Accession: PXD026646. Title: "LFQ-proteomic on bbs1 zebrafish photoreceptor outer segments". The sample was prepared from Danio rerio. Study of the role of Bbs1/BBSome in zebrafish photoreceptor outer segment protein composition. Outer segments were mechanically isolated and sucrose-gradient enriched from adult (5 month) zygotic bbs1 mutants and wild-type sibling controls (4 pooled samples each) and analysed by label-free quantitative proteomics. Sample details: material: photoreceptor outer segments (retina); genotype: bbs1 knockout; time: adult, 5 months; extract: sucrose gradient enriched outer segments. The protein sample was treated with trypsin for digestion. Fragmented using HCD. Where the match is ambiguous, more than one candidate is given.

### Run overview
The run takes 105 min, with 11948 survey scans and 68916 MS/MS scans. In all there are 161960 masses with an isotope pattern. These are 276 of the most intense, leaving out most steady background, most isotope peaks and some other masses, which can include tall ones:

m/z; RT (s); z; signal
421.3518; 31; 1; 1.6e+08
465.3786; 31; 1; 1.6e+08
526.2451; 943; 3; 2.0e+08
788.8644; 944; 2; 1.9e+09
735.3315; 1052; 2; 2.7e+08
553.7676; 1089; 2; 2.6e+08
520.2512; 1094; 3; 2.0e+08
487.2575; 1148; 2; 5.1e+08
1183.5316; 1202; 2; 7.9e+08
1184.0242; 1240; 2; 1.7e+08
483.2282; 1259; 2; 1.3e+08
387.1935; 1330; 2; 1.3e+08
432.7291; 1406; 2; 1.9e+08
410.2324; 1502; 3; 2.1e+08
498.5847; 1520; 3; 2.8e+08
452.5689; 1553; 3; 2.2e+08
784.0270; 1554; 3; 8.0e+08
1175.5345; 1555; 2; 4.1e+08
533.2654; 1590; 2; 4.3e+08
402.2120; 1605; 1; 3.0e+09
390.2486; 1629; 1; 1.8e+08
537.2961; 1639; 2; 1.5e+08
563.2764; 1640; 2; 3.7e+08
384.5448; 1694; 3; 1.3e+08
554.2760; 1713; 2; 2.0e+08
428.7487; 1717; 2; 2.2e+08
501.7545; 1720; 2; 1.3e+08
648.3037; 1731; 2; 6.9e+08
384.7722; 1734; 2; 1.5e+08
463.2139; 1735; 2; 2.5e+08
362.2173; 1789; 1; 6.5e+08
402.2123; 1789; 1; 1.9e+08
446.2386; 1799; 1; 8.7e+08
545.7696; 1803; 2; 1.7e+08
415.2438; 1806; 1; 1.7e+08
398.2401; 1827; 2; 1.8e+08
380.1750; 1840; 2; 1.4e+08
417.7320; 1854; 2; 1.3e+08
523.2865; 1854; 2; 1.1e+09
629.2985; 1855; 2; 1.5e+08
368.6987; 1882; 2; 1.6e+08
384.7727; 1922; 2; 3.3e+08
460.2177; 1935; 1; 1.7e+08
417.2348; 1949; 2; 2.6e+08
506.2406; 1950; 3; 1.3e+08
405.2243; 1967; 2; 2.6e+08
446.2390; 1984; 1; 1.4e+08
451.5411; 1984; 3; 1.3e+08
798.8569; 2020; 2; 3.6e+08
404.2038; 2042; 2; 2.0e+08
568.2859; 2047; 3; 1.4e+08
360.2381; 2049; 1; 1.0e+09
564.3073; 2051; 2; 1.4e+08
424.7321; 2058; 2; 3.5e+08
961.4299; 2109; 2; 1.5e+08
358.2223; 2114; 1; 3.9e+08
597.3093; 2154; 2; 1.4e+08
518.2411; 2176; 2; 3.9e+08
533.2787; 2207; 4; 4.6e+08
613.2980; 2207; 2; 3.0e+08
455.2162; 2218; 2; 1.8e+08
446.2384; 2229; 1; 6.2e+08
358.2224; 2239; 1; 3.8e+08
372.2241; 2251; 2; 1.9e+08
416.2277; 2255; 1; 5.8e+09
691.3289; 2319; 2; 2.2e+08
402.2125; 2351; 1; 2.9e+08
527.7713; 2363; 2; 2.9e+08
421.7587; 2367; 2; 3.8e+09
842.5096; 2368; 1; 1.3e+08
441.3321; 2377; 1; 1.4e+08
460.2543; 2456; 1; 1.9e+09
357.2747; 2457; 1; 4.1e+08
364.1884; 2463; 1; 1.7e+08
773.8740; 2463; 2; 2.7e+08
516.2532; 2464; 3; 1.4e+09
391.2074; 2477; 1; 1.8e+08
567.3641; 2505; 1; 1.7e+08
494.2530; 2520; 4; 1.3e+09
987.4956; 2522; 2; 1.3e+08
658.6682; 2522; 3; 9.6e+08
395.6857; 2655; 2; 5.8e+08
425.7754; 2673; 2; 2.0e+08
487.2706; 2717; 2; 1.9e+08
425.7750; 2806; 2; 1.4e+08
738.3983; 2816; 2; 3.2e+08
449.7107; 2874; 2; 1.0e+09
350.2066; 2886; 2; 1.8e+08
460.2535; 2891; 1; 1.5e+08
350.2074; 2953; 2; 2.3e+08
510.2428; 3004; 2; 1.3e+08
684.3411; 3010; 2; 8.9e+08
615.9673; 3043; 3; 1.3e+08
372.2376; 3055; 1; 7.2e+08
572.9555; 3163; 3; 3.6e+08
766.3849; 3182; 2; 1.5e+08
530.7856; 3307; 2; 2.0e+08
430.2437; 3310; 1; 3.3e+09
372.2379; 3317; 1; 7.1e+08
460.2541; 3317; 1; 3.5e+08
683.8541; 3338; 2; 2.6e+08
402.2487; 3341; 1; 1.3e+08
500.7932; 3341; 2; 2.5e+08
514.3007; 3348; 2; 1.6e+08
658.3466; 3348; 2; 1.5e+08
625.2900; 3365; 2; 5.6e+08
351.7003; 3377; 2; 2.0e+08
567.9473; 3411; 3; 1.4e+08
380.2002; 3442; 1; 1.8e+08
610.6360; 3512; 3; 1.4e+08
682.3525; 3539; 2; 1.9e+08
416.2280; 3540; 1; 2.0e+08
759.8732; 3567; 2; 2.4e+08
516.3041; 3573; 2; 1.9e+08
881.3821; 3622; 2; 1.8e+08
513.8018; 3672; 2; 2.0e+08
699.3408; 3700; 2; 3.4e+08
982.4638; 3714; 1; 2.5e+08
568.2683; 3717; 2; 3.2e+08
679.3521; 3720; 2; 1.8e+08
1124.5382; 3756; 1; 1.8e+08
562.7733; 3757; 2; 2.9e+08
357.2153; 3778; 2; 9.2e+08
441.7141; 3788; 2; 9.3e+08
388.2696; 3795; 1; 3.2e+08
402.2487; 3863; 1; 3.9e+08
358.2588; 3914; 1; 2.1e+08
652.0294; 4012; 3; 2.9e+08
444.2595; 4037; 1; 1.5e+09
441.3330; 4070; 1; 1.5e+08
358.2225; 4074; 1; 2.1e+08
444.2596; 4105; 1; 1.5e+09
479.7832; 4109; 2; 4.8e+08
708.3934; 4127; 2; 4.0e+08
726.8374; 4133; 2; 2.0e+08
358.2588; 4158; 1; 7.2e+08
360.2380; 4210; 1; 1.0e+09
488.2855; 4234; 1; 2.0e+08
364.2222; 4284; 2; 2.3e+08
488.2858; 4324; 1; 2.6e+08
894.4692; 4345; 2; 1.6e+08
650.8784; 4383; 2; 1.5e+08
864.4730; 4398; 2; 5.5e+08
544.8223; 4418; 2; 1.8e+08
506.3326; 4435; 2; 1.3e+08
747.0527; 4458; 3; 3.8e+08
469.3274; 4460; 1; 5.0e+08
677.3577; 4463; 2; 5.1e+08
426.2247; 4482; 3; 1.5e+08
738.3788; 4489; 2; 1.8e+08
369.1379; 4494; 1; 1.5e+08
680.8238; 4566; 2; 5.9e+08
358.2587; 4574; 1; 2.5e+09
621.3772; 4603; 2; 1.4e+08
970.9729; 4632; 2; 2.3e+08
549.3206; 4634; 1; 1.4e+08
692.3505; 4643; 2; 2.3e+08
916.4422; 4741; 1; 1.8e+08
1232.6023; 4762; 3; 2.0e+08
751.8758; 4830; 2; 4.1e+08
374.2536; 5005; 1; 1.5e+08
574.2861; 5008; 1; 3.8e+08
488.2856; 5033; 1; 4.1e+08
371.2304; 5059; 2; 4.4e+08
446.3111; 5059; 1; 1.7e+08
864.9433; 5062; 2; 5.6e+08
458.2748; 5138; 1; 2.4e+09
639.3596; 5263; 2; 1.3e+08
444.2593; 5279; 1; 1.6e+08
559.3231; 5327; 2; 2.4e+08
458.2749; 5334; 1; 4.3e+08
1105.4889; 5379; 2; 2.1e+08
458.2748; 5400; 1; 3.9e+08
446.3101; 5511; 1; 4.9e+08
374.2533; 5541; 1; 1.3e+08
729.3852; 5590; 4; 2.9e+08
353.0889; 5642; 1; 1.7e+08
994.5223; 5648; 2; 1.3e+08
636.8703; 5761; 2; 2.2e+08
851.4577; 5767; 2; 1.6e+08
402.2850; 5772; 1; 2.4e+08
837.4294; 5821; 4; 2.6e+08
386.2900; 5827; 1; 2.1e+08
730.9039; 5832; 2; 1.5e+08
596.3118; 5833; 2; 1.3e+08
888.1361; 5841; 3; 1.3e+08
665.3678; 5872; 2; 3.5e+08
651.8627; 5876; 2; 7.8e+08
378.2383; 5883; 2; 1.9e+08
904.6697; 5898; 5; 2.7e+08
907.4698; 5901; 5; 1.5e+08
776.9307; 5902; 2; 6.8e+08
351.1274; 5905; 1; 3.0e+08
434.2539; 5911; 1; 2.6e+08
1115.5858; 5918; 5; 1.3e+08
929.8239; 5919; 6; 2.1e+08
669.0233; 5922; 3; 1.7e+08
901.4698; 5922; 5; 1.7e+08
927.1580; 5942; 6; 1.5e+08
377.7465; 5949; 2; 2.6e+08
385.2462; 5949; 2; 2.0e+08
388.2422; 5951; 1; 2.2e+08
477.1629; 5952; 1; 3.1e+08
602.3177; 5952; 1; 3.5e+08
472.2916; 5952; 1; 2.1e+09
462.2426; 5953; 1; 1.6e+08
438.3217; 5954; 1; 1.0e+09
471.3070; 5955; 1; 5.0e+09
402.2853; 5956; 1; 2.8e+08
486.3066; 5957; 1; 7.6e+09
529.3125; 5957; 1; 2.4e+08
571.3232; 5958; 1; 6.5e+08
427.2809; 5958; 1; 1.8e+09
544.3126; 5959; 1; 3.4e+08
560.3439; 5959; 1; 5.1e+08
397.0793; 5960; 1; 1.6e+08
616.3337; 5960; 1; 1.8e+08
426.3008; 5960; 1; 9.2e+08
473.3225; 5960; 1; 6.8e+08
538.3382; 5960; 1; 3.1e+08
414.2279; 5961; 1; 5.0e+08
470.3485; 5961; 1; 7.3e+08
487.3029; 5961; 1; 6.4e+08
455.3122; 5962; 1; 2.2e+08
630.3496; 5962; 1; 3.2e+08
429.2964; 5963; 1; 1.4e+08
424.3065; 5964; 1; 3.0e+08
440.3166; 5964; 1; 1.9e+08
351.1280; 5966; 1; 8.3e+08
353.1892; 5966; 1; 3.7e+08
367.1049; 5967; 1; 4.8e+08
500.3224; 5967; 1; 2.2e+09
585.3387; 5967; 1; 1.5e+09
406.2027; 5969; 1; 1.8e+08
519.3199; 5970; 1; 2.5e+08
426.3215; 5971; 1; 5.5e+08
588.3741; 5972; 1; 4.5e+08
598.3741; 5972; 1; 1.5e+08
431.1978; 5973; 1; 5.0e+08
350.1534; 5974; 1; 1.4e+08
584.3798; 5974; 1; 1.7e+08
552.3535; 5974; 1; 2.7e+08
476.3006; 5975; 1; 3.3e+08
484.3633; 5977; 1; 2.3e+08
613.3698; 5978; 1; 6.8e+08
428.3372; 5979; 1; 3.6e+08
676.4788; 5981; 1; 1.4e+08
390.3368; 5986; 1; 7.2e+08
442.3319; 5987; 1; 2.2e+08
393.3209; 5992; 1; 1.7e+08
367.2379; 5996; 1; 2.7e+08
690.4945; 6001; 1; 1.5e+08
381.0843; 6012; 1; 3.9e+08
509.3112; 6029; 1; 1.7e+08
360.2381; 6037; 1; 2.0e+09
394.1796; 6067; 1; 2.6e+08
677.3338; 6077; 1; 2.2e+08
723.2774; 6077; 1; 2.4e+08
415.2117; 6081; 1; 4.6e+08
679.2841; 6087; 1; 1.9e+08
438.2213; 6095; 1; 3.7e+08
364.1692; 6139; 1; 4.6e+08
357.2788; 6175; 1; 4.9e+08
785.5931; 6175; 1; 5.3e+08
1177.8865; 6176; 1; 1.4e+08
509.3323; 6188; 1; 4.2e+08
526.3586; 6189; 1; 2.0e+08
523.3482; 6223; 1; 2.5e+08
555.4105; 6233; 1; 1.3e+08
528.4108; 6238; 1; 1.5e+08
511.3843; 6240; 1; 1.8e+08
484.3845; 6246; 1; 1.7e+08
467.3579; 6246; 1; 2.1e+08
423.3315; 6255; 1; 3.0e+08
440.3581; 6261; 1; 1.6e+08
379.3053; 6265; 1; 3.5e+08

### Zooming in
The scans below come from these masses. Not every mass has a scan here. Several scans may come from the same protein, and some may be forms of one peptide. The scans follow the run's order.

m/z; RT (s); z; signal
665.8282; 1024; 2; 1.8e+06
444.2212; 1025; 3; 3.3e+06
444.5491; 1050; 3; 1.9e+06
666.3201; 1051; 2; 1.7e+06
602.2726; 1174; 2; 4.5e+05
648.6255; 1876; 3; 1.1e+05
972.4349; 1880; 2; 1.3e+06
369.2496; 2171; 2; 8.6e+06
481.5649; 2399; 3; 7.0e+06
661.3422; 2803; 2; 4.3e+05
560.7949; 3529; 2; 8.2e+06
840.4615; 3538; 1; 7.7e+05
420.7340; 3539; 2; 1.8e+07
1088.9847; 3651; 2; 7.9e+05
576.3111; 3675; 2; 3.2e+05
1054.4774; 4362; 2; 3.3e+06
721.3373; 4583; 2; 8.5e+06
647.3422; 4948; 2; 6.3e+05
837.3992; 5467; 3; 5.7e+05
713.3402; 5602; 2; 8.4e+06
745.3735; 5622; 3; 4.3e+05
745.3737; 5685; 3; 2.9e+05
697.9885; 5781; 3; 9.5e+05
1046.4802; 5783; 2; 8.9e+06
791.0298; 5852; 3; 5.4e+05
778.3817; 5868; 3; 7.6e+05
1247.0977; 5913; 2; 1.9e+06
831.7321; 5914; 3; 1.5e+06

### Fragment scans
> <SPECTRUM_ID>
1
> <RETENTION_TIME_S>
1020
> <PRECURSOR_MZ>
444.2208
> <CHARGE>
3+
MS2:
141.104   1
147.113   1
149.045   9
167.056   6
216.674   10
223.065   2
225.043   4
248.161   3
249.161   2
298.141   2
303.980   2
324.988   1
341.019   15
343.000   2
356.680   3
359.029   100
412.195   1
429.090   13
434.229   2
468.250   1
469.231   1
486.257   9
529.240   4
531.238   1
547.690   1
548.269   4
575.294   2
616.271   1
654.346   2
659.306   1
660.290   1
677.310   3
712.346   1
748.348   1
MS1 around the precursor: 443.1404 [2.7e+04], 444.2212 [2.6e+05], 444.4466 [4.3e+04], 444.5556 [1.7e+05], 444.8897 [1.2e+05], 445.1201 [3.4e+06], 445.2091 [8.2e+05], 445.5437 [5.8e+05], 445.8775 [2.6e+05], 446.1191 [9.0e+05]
Interpretation: KEEVPAENGETK
Assignment confidence: 0.90
Annotated peaks: 147.11 y1, 248.16 y2, 434.23 y4, 548.27 y5, 677.31 y6, 748.35 y7, 486.26 b4, 654.35 b6, 531.24 y5-NH3, 659.31 y6-H2O, 660.29 y6-NH3, 468.25 b4-H2O, 469.23 b4-NH3

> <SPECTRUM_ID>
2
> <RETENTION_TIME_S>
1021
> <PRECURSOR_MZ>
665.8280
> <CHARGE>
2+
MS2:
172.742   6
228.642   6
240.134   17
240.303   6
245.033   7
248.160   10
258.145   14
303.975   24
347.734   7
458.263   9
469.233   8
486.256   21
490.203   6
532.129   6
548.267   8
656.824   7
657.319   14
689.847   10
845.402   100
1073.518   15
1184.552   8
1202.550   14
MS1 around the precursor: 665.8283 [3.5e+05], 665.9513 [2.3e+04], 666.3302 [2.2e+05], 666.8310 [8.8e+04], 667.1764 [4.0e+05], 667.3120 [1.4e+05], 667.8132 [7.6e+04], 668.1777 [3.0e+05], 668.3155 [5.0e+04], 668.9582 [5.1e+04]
The same neutral mass as scan 1, in a different charge state and at about the same time. The peaks in common include that scan's b4, y2 and y5.
Interpretation: KEEVPAENGETK
Assignment confidence: 0.99
Annotated peaks: 248.16 y2, 548.27 y5, 845.40 y8, 1073.52 y10, 1202.55 y11, 258.15 b2, 486.26 b4, 1184.55 b11, 240.13 b2-H2O, 469.23 b4-NH3, 458.26 a4, 656.82 prec-H2O++, 657.32 prec-NH3++

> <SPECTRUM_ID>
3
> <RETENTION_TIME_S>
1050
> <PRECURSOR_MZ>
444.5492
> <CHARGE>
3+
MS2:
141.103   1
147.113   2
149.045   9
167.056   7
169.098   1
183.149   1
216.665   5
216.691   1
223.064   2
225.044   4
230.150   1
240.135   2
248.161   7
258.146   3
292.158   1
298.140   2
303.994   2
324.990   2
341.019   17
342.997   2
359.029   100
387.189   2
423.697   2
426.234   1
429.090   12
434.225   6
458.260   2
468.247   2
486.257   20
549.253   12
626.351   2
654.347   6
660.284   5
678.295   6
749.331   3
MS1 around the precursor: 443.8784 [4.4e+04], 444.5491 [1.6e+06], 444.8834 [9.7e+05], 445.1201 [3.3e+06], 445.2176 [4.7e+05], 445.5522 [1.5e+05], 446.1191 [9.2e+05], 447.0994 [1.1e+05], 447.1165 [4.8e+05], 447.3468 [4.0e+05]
Relative to scan 2, this peptide measures about 0.98 Da heavier. Shared peaks include that scan's b2, b4 and y2. Shifted by that mass: scan 2's y5 to 549.25.
Interpretation: KEEVPAEN(deam)GETK
Assignment confidence: 0.99
Annotated peaks: 147.11 y1, 248.16 y2, 434.23 y4, 549.25 y5, 678.30 y6, 749.33 y7, 423.70 y8++, 258.15 b2, 387.19 b3, 486.26 b4, 292.16 b5++, 654.35 b6, 660.28 y6-H2O, 240.14 b2-H2O, 468.25 b4-H2O, 230.15 a2, 458.26 a4, 626.35 a6, 298.14 PAE internal

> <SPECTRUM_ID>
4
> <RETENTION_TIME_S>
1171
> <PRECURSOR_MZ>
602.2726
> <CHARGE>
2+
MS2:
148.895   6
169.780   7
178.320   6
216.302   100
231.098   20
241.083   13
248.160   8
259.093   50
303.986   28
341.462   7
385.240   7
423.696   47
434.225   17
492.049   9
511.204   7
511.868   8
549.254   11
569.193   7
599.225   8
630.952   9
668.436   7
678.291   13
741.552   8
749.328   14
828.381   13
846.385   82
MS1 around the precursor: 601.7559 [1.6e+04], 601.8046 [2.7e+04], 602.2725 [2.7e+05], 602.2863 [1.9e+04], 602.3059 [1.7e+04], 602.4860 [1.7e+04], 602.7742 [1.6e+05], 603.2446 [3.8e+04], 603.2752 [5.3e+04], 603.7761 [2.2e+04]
Compared with scan 3, the neutral mass is about 128.10 Da lighter. The peaks in common include that scan's y2, y4, y5, y6, y7 and y8++. Moved by the same mass: scan 3's b3 to 259.09 (b2 here).
Interpretation: EEVPAEN(deam)GETK
Assignment confidence: 0.99
Annotated peaks: 248.16 y2, 434.23 y4, 549.25 y5, 678.29 y6, 749.33 y7, 846.39 y8, 423.70 y8++, 259.09 b2, 828.38 y8-H2O, 241.08 b2-H2O, 231.10 a2

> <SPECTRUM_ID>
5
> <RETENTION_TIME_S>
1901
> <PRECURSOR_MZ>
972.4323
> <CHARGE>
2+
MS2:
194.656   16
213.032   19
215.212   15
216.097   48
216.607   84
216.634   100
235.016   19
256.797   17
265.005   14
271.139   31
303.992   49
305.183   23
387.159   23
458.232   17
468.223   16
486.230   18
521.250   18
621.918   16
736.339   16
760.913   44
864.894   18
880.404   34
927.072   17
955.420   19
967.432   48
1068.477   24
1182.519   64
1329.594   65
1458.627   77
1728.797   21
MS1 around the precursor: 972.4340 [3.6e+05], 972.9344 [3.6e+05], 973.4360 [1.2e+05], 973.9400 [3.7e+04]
Interpretation: SQNGVEFNTSGSTNTDTGK
Assignment confidence: 0.99
Annotated peaks: 305.18 y3, 521.25 y5, 736.34 y7, 880.40 y9, 967.43 y10, 1068.48 y11, 1182.52 y12, 1329.59 y13, 1458.63 y14, 1728.80 y17, 864.89 y17++, 216.10 b2, 387.16 b4, 486.23 b5, 468.22 b5-H2O, 458.23 a5, 271.14 NGV internal

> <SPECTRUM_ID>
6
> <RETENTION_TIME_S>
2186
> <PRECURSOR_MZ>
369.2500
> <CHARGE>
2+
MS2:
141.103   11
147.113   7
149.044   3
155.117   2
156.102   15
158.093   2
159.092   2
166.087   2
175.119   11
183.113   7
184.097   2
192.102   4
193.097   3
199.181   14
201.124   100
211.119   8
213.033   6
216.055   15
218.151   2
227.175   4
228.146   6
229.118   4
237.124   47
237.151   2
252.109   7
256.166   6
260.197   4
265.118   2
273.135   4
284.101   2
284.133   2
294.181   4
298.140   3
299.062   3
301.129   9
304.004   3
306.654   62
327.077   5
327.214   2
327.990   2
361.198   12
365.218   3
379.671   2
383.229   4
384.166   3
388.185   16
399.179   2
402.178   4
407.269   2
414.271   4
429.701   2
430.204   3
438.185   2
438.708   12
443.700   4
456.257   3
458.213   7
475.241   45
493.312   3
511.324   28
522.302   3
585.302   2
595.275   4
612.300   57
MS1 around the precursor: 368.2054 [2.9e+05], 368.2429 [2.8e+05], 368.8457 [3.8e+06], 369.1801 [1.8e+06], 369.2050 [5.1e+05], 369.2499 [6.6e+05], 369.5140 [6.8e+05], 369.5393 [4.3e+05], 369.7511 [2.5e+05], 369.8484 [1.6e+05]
Interpretation: none found

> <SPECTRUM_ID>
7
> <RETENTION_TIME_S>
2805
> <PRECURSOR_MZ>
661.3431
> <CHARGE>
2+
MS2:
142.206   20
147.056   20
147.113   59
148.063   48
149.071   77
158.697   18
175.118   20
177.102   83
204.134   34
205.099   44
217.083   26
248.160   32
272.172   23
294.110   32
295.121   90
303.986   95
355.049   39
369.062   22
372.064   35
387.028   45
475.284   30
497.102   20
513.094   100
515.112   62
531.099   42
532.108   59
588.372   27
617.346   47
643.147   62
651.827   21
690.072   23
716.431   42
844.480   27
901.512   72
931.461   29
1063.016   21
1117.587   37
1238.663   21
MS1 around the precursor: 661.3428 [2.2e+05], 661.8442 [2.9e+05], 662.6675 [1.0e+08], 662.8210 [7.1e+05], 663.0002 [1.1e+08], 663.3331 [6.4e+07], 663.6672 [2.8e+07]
Interpretation: GFSEGQQLNITK
Assignment confidence: 0.99
Annotated peaks: 147.11 y1, 248.16 y2, 475.28 y4, 588.37 y5, 716.43 y6, 901.51 y8, 1117.59 y10, 205.10 b2, 177.10 a2

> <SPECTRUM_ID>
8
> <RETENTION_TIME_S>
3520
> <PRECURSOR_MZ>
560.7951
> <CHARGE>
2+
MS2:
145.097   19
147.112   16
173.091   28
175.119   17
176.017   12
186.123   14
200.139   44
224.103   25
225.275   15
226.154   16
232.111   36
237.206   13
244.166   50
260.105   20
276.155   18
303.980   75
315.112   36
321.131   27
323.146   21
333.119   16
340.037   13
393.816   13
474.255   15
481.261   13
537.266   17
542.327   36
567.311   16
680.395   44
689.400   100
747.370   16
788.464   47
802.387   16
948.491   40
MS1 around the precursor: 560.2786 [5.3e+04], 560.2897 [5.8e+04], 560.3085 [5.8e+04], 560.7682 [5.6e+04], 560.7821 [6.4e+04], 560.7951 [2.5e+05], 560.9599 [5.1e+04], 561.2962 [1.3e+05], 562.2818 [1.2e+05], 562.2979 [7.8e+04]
Interpretation: ATC(cam)VFGQLPK
Assignment confidence: 0.99
Annotated peaks: 147.11 y1, 244.17 y2, 542.33 y5, 689.40 y6, 788.46 y7, 948.49 y8, 173.09 b2, 333.12 b3, 226.15 y2-H2O, 315.11 b3-H2O, 145.10 a2, 232.11 C(cam)V-CO internal, 260.11 C(cam)V internal

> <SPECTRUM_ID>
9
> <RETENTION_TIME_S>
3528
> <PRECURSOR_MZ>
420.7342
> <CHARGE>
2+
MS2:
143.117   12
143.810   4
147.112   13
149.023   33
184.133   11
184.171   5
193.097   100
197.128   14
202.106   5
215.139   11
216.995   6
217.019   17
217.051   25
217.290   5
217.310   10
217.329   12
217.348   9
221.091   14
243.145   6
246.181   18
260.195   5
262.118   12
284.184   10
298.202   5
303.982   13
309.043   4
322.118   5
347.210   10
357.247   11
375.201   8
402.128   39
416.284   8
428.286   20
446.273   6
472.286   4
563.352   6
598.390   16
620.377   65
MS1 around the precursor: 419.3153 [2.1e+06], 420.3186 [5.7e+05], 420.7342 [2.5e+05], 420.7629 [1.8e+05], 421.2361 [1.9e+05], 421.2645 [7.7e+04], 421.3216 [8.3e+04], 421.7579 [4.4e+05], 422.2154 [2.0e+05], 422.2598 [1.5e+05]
Interpretation: GYGFGIVK
Assignment confidence: 0.99
Annotated peaks: 147.11 y1, 246.18 y2, 416.28 y4, 563.35 y5, 620.38 y6, 221.09 b2, 193.10 a2, 262.12 GFG internal, 375.20 GFGI internal

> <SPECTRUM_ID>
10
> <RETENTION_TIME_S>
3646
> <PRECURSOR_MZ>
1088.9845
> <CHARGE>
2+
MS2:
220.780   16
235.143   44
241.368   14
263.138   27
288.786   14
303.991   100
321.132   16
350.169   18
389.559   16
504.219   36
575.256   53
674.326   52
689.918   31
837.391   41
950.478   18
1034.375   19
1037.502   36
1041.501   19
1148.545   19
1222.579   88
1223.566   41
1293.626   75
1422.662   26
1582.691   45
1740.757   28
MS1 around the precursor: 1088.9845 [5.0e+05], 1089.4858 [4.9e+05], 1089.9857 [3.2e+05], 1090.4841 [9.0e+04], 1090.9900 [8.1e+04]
Interpretation: no confident match

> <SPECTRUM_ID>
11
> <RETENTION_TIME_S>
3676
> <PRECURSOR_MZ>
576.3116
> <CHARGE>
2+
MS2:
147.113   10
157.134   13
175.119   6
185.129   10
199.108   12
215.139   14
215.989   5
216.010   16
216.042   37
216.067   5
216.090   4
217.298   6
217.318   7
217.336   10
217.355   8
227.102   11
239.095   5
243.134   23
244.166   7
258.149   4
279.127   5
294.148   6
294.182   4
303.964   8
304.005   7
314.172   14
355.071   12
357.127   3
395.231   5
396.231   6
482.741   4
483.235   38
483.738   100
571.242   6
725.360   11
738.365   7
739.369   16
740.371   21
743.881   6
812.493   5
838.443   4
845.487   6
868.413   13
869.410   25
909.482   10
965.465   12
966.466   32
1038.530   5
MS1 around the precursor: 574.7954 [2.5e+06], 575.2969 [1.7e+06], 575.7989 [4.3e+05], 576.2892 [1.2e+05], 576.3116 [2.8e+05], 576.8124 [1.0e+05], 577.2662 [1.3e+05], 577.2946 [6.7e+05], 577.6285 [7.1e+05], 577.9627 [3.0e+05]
Interpretation: IEALGQFVM(ox)K
Assignment confidence: 0.85
Annotated peaks: 147.11 y1, 294.15 y2, 725.36 y6, 838.44 y7, 909.48 y8, 1038.53 y9, 243.13 b2, 314.17 b3, 845.49 y8-CH4SO, 215.14 a2

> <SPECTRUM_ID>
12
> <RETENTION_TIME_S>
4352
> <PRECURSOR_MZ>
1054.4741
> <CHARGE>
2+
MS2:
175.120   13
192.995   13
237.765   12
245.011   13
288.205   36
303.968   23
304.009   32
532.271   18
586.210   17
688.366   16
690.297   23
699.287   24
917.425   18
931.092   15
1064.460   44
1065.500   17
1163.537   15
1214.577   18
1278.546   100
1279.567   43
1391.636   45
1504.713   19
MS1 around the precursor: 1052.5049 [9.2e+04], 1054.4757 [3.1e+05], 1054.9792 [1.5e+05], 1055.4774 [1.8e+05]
Interpretation: NDSEASLIDVM(ox)NDGVEDLR
Assignment confidence: 0.99
Annotated peaks: 175.12 y1, 288.21 y2, 532.27 y4, 688.37 y6, 917.43 y8, 1064.46 y9, 1163.54 y10, 1278.55 y11, 1391.64 y12, 1504.71 y13, 586.21 b6-H2O, 699.29 b7-H2O

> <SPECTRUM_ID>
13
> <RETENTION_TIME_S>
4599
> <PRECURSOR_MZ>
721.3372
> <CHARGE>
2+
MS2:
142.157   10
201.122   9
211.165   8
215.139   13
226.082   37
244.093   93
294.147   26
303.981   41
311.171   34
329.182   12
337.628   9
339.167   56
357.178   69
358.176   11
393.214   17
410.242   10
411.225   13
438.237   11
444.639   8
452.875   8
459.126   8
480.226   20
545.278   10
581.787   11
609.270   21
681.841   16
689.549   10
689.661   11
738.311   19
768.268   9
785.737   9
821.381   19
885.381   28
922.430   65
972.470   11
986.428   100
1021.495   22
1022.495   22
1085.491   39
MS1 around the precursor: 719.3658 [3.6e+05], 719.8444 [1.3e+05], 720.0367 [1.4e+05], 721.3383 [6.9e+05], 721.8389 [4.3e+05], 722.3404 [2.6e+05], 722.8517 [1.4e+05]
Interpretation: ENLVTFEEWM(ox)K
Assignment confidence: 0.99
Annotated peaks: 294.15 y2, 480.23 y3, 609.27 y4, 738.31 y5, 885.38 y6, 986.43 y7, 1085.49 y8, 244.09 b2, 357.18 b3, 821.38 y6-CH4SO, 922.43 y7-CH4SO, 1021.50 y8-CH4SO, 226.08 b2-H2O, 339.17 b3-H2O, 438.24 b4-H2O, 329.18 a3, 201.12 VT internal, 1022.50 y8-CH4SO M+1

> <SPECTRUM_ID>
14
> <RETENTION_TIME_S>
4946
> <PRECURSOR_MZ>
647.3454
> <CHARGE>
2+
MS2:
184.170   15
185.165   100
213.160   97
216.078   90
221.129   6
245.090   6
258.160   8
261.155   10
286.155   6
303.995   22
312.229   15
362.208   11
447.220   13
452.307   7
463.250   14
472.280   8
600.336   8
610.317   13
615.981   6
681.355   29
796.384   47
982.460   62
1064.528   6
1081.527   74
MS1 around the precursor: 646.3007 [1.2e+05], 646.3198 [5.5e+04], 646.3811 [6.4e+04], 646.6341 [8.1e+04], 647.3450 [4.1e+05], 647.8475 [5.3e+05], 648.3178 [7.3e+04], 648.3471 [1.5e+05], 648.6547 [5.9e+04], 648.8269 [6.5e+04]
Interpretation: VIVWDAFTTNK
Assignment confidence: 0.99
Annotated peaks: 261.16 y2, 463.25 y4, 610.32 y5, 681.36 y6, 796.38 y7, 982.46 y8, 1081.53 y9, 213.16 b2, 312.23 b3, 185.17 a2, 258.16 VW-CO internal, 286.16 VW internal

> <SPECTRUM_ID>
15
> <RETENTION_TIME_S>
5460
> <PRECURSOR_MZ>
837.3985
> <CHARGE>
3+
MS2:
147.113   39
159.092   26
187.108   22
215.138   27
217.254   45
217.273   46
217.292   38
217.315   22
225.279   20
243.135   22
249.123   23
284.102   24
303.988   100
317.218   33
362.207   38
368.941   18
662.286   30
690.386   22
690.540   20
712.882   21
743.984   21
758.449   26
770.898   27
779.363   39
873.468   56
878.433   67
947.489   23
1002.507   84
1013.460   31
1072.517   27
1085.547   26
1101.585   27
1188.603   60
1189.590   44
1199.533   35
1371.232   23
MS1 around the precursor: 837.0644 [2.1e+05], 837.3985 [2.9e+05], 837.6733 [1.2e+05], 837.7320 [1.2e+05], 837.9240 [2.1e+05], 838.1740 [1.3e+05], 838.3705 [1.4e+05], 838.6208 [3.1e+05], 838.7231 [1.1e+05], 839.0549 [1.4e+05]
Interpretation: WNTDNM(ox)LTTEVSVEDQLAEGLK at M+1
Assignment confidence: 0.90
Annotated peaks: 147.11 y1, 317.22 y3, 758.45 y7, 873.47 y8, 1002.51 y9, 1101.59 y10, 1188.60 y11, 284.10 b2-NH3, 159.09 imm. W

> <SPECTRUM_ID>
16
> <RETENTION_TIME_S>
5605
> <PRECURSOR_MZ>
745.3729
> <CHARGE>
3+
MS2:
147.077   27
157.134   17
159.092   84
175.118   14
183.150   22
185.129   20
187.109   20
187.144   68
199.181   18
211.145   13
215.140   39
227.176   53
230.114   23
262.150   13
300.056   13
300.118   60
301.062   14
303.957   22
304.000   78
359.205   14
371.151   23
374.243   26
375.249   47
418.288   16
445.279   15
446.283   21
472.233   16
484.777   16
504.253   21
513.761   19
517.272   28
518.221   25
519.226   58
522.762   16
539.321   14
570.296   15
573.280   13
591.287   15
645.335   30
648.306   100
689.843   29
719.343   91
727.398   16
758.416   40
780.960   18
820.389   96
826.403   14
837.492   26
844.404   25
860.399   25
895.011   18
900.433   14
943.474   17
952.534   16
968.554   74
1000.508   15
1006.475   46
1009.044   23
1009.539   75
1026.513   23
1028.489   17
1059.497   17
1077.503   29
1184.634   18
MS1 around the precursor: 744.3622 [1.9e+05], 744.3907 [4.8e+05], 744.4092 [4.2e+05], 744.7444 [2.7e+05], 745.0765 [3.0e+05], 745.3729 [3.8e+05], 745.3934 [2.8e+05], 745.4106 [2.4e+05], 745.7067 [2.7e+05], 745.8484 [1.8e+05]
Interpretation: VSDQLETAVTLAWTAGSNNTR
Assignment confidence: 0.99
Annotated peaks: 175.12 y1, 504.25 y4, 591.29 y5, 648.31 y6, 719.34 y7, 820.39 y8, 1006.48 y9, 1077.50 y10, 187.11 b2, 844.40 b8, 943.47 b9, 573.28 y5-H2O, 1059.50 y10-H2O, 826.40 b8-H2O, 1026.51 b10-H2O, 230.11 TAG internal, 159.09 imm. W

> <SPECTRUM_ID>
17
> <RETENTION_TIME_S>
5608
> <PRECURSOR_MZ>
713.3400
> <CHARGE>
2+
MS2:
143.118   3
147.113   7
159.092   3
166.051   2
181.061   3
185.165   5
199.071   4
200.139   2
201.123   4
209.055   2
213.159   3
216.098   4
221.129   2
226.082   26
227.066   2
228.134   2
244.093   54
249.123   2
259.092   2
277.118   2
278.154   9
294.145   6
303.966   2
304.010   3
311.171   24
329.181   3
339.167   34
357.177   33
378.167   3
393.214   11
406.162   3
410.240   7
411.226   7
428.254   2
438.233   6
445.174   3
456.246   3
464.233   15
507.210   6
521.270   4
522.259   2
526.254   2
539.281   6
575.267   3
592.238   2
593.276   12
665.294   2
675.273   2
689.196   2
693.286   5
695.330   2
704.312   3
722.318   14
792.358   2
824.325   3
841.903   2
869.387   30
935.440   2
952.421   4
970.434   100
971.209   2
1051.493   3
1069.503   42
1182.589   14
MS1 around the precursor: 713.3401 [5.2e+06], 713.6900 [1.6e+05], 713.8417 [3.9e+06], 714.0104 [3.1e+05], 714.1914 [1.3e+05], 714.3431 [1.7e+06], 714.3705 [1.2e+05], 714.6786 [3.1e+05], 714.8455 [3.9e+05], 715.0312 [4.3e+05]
Against scan 13, the neutral mass is about 15.99 Da lighter. Shared peaks include scan 13's b2 and b3. Shifted by that mass: that scan's y2 to 278.15, y3 to 464.23, y4 to 593.28, y5 to 722.32, y6 to 869.39.
Interpretation: ENLVTFEEWMK
Assignment confidence: 0.99
Annotated peaks: 147.11 y1, 278.15 y2, 464.23 y3, 593.28 y4, 722.32 y5, 869.39 y6, 970.43 y7, 1069.50 y8, 1182.59 y9, 244.09 b2, 357.18 b3, 456.25 b4, 575.27 y4-H2O, 704.31 y5-H2O, 952.42 y7-H2O, 1051.49 y8-H2O, 526.25 y8-H2O++, 226.08 b2-H2O, 227.07 b2-NH3, 339.17 b3-H2O, 438.23 b4-H2O, 539.28 b5-H2O, 216.10 a2, 329.18 a3, 428.25 a4, 185.17 LV-CO internal, 200.14 NL-CO internal, 201.12 VT internal, 213.16 LV internal, 221.13 TF-CO internal, 228.13 NL internal, 249.12 TF internal, 259.09 EE internal, 277.12 FE internal, 378.17 TFE internal, 406.16 FEE internal, 445.17 EEW internal, 507.21 TFEE internal, 592.24 FEEW internal, 159.09 imm. W

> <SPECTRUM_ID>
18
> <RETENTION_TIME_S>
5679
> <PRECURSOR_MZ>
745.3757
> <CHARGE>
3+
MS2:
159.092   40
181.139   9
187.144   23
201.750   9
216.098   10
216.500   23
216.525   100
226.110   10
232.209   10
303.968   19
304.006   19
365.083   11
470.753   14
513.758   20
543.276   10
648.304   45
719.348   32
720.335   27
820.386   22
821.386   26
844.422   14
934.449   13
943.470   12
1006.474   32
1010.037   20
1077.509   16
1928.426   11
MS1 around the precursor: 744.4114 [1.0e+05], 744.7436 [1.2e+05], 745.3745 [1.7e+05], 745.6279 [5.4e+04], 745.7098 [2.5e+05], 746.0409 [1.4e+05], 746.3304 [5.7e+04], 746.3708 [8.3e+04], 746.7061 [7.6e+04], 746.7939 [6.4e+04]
Same precursor as scan 16. Shared peaks include scan 16's b9, y6, y7, y8, y9 and y10.
Interpretation: VSDQLETAVTLAWTAGSNNTR
Assignment confidence: 0.90
Annotated peaks: 648.30 y6, 719.35 y7, 820.39 y8, 1006.47 y9, 1077.51 y10, 543.28 b5, 943.47 b9, 216.10 AGS internal, 159.09 imm. W

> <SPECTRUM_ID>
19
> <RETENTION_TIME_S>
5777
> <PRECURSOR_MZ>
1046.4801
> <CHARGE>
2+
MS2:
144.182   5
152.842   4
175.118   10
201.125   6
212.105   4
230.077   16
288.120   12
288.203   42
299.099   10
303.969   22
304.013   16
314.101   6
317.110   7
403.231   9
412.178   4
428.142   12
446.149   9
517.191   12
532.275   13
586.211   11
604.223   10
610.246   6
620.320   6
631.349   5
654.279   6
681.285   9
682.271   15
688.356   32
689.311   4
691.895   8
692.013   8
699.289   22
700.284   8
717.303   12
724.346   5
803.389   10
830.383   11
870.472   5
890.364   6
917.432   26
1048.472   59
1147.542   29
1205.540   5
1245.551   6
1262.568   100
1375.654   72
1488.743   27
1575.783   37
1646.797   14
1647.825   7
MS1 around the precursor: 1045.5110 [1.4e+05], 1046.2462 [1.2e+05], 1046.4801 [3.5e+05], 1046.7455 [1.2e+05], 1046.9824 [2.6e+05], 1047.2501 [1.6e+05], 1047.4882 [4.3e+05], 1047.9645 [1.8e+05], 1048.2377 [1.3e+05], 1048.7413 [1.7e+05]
Compared with scan 12, the neutral mass is about 15.99 Da lighter. The peaks in common include scan 12's y1, y2, y4, y6 and y8. Moved by the same mass: scan 12's y9 to 1048.47, y10 to 1147.54, y11 to 1262.57, y12 to 1375.65, y13 to 1488.74.
Interpretation: NDSEASLIDVMNDGVEDLR
Assignment confidence: 0.99
Annotated peaks: 175.12 y1, 288.20 y2, 403.23 y3, 532.28 y4, 631.35 y5, 688.36 y6, 803.39 y7, 917.43 y8, 1048.47 y9, 1147.54 y10, 1262.57 y11, 1375.65 y12, 1488.74 y13, 1575.78 y14, 1646.80 y15, 230.08 b2, 317.11 b3, 446.15 b4, 517.19 b5, 604.22 b6, 717.30 b7, 830.38 b8, 1245.55 y11-NH3, 299.10 b3-H2O, 428.14 b4-H2O, 586.21 b6-H2O, 699.29 b7-H2O, 700.28 b7-NH3, 689.31 a7, 201.13 SL internal, 288.12 SEA internal

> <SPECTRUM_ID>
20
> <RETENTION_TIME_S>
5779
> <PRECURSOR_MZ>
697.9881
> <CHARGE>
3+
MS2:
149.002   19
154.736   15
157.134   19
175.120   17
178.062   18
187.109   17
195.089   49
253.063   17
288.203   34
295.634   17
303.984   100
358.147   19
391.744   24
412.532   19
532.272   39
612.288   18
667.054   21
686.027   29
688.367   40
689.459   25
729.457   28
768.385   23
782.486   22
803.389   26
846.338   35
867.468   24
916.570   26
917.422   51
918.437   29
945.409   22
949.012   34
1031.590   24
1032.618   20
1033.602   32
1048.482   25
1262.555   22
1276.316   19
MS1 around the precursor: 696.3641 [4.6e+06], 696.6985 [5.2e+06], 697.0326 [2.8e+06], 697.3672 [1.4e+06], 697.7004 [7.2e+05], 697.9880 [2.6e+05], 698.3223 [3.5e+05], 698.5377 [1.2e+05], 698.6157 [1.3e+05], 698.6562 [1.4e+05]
Same neutral mass as scan 19, at another charge and at about the same time. Shared peaks include that scan's y1, y2, y4, y6, y7, y8, y9 and y11.
Interpretation: NDSEASLIDVMNDGVEDLR
Assignment confidence: 0.99
Annotated peaks: 175.12 y1, 288.20 y2, 532.27 y4, 688.37 y6, 803.39 y7, 917.42 y8, 1048.48 y9, 1262.56 y11, 945.41 b9

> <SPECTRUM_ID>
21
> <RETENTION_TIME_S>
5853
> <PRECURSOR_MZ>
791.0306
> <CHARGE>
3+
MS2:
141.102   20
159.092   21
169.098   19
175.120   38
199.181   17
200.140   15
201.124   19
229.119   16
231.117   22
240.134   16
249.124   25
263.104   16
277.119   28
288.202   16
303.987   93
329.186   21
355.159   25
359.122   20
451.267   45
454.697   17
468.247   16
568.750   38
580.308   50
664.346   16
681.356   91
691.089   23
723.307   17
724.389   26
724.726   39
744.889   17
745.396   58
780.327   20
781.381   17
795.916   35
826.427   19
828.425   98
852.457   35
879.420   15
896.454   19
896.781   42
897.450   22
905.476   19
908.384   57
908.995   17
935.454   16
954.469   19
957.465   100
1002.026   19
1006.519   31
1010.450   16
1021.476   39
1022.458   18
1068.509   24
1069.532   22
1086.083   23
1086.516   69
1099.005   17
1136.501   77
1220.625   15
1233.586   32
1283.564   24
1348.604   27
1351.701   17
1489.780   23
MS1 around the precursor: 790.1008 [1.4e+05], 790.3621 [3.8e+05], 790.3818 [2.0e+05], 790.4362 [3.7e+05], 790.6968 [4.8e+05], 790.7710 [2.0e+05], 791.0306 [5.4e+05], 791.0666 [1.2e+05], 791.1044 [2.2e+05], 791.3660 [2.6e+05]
Interpretation: AGDINHDGQLDFEEFTEYLR at M+2
Assignment confidence: 0.99
Annotated peaks: 175.12 y1, 288.20 y2, 451.27 y3, 580.31 y4, 681.36 y5, 828.43 y6, 957.47 y7, 1086.52 y8, 1233.59 y9, 1348.60 y10, 723.31 b7, 780.33 b8, 908.38 b9, 454.70 b9++, 1021.48 b10, 1136.50 b11, 568.75 b11++, 1283.56 b12, 1068.51 y8-H2O, 201.12 DI-CO internal, 229.12 DI internal, 249.12 FT internal, 263.10 DF internal, 277.12 FE internal

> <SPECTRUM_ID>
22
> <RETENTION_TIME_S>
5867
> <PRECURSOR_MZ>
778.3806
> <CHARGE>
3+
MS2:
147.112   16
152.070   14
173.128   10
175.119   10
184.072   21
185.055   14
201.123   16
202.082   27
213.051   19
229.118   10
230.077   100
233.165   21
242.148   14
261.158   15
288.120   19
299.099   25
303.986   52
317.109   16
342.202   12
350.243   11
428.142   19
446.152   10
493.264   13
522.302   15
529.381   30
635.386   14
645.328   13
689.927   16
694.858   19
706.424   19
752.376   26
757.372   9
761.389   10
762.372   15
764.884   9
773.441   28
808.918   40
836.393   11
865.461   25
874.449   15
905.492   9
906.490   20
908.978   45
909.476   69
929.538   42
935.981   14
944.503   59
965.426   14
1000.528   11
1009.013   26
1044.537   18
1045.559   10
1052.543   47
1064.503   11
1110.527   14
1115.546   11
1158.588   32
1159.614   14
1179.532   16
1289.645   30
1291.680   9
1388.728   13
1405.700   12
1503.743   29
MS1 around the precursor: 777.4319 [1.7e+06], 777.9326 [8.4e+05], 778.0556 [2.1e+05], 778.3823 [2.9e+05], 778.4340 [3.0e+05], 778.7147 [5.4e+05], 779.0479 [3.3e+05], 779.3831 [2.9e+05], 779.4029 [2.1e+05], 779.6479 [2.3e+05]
Against scan 19, the neutral mass is about 241.17 Da heavier. Recurring here: that scan's b2, b3 and b4. Moved by the same mass: scan 19's y2 to 529.38 (y4 here), y4 to 773.44 (y6 here), y6 to 929.54 (y8 here), y9 to 1289.65 (y11 here), y10 to 1388.73 (y12 here).
Interpretation: NDSEASLIDVMNDGVEDLRLK
Assignment confidence: 0.99
Annotated peaks: 147.11 y1, 529.38 y4, 773.44 y6, 929.54 y8, 1289.65 y11, 645.33 y11++, 1388.73 y12, 694.86 y12++, 1503.74 y13, 752.38 y13++, 808.92 y14++, 865.46 y15++, 908.98 y16++, 944.50 y17++, 1009.01 y18++, 1052.54 y19++, 230.08 b2, 317.11 b3, 446.15 b4, 935.98 y17-NH3++, 213.05 b2-NH3, 299.10 b3-H2O, 428.14 b4-H2O, 202.08 a2, 173.13 SL-CO internal, 201.12 SL internal, 229.12 ID internal, 288.12 SEA internal, 342.20 LID internal, 909.48 y16++ M+1

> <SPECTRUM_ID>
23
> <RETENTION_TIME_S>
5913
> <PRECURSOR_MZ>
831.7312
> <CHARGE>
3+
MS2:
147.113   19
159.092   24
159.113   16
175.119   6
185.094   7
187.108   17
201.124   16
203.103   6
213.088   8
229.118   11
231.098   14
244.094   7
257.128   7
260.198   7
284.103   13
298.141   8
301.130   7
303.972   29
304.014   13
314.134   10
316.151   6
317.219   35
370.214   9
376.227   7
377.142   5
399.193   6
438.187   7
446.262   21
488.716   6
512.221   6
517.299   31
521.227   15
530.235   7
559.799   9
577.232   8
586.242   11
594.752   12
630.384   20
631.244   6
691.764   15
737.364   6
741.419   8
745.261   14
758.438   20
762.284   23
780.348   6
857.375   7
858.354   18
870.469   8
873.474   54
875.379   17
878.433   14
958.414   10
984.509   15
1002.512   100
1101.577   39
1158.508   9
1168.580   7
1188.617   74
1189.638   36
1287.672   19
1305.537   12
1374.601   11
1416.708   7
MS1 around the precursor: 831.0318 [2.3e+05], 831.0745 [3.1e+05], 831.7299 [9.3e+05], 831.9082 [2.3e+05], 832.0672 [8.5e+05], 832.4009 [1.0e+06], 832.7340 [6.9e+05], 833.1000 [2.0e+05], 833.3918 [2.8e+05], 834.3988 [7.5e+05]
Interpretation: WNTDNMLTTEVSVEDQLAEGLK
Assignment confidence: 0.99
Annotated peaks: 147.11 y1, 260.20 y2, 317.22 y3, 159.11 y3++, 446.26 y4, 517.30 y5, 630.38 y6, 758.44 y7, 873.47 y8, 1002.51 y9, 1101.58 y10, 1188.62 y11, 1287.67 y12, 1416.71 y13, 301.13 b2, 631.24 b5, 762.28 b6, 875.38 b7, 741.42 y7-NH3, 984.51 y9-H2O, 284.10 b2-NH3, 745.26 b6-NH3, 857.38 b7-H2O, 858.35 b7-NH3, 958.41 b8-H2O, 1374.60 b12-H2O, 185.09 TT-H2O internal, 187.11 VS internal, 201.12 EV-CO internal, 203.10 TT internal, 213.09 TE-H2O internal, 229.12 EV internal, 231.10 TE internal, 244.09 DQ internal, 298.14 EVS-H2O internal, 316.15 EVS internal, 159.09 imm. W

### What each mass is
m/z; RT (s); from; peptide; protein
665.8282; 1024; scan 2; KEEVPAENGETK; hmgn1b
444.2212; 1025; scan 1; KEEVPAENGETK; hmgn1b
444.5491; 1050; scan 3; KEEVPAEN(deam)GETK; hmgn1b
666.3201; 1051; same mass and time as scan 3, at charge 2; KEEVPAEN(deam)GETK; hmgn1b
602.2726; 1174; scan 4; EEVPAEN(deam)GETK; hmgn1b
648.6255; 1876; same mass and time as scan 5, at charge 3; SQNGVEFNTSGSTNTDTGK; Non-selective voltage-gated ion channel VDAC3 (Q7ZV39)
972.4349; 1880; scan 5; SQNGVEFNTSGSTNTDTGK; Non-selective voltage-gated ion channel VDAC3 (Q7ZV39)
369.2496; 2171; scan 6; no label; -
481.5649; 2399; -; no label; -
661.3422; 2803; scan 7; GFSEGQQLNITK; mindy1
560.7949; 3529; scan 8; ATC(cam)VFGQLPK; gstp1.2
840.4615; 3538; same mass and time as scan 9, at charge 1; GYGFGIVK; Non-selective voltage-gated ion channel VDAC3 (Q7ZV39)
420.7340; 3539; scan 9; GYGFGIVK; Non-selective voltage-gated ion channel VDAC3 (Q7ZV39)
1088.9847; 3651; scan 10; no label; -
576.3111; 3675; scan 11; IEALGQFVM(ox)K; gnb5a
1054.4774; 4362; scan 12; NDSEASLIDVM(ox)NDGVEDLR; gstp1.2
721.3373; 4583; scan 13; ENLVTFEEWM(ox)K; gstp1.2
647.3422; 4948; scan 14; VIVWDAFTTNK; gnb5a
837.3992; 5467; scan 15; WNTDNM(ox)LTTEVSVEDQLAEGLK at M+1; Non-selective voltage-gated ion channel VDAC3 (Q7ZV39)
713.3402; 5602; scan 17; ENLVTFEEWMK; gstp1.2
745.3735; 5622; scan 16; VSDQLETAVTLAWTAGSNNTR; Non-selective voltage-gated ion channel VDAC3 (Q7ZV39)
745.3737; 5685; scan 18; VSDQLETAVTLAWTAGSNNTR; Non-selective voltage-gated ion channel VDAC3 (Q7ZV39)
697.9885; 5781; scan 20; NDSEASLIDVMNDGVEDLR; gstp1.2
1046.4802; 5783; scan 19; NDSEASLIDVMNDGVEDLR; gstp1.2
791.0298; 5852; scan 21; AGDINHDGQLDFEEFTEYLR at M+2; slc25a23a
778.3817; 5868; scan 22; NDSEASLIDVMNDGVEDLRLK; gstp1.2
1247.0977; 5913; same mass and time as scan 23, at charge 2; WNTDNMLTTEVSVEDQLAEGLK; Non-selective voltage-gated ion channel VDAC3 (Q7ZV39)
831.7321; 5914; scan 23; WNTDNMLTTEVSVEDQLAEGLK; Non-selective voltage-gated ion channel VDAC3 (Q7ZV39)

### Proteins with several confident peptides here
- Scans 1, 2, 3 and 4: 2 peptides of Non-histone chromosomal protein HMG-like (hmgn1b, A0A0R4IBX9). These scans cover residues 58-69 of its 87 residues.
- Scans 5, 9, 15, 16, 18 and 23: 4 peptides of Non-selective voltage-gated ion channel VDAC3 (zgc:56235, Q7ZV39). These scans cover residues 21-28, 35-53, 75-96 and 196-216 of its 281 residues.
- Scans 8, 12, 13, 17, 19, 20 and 22: 4 peptides of Glutathione S-transferase (gstp1.2, Q9DDU5). These scans cover residues 31-41, 46-55 and 83-103 of its 208 residues.
- Scans 11 and 14: 2 peptides of Guanine nucleotide-binding protein subunit beta-5a (gnb5a, A1L271). These scans cover residues 47-56 and 89-99 of its 355 residues.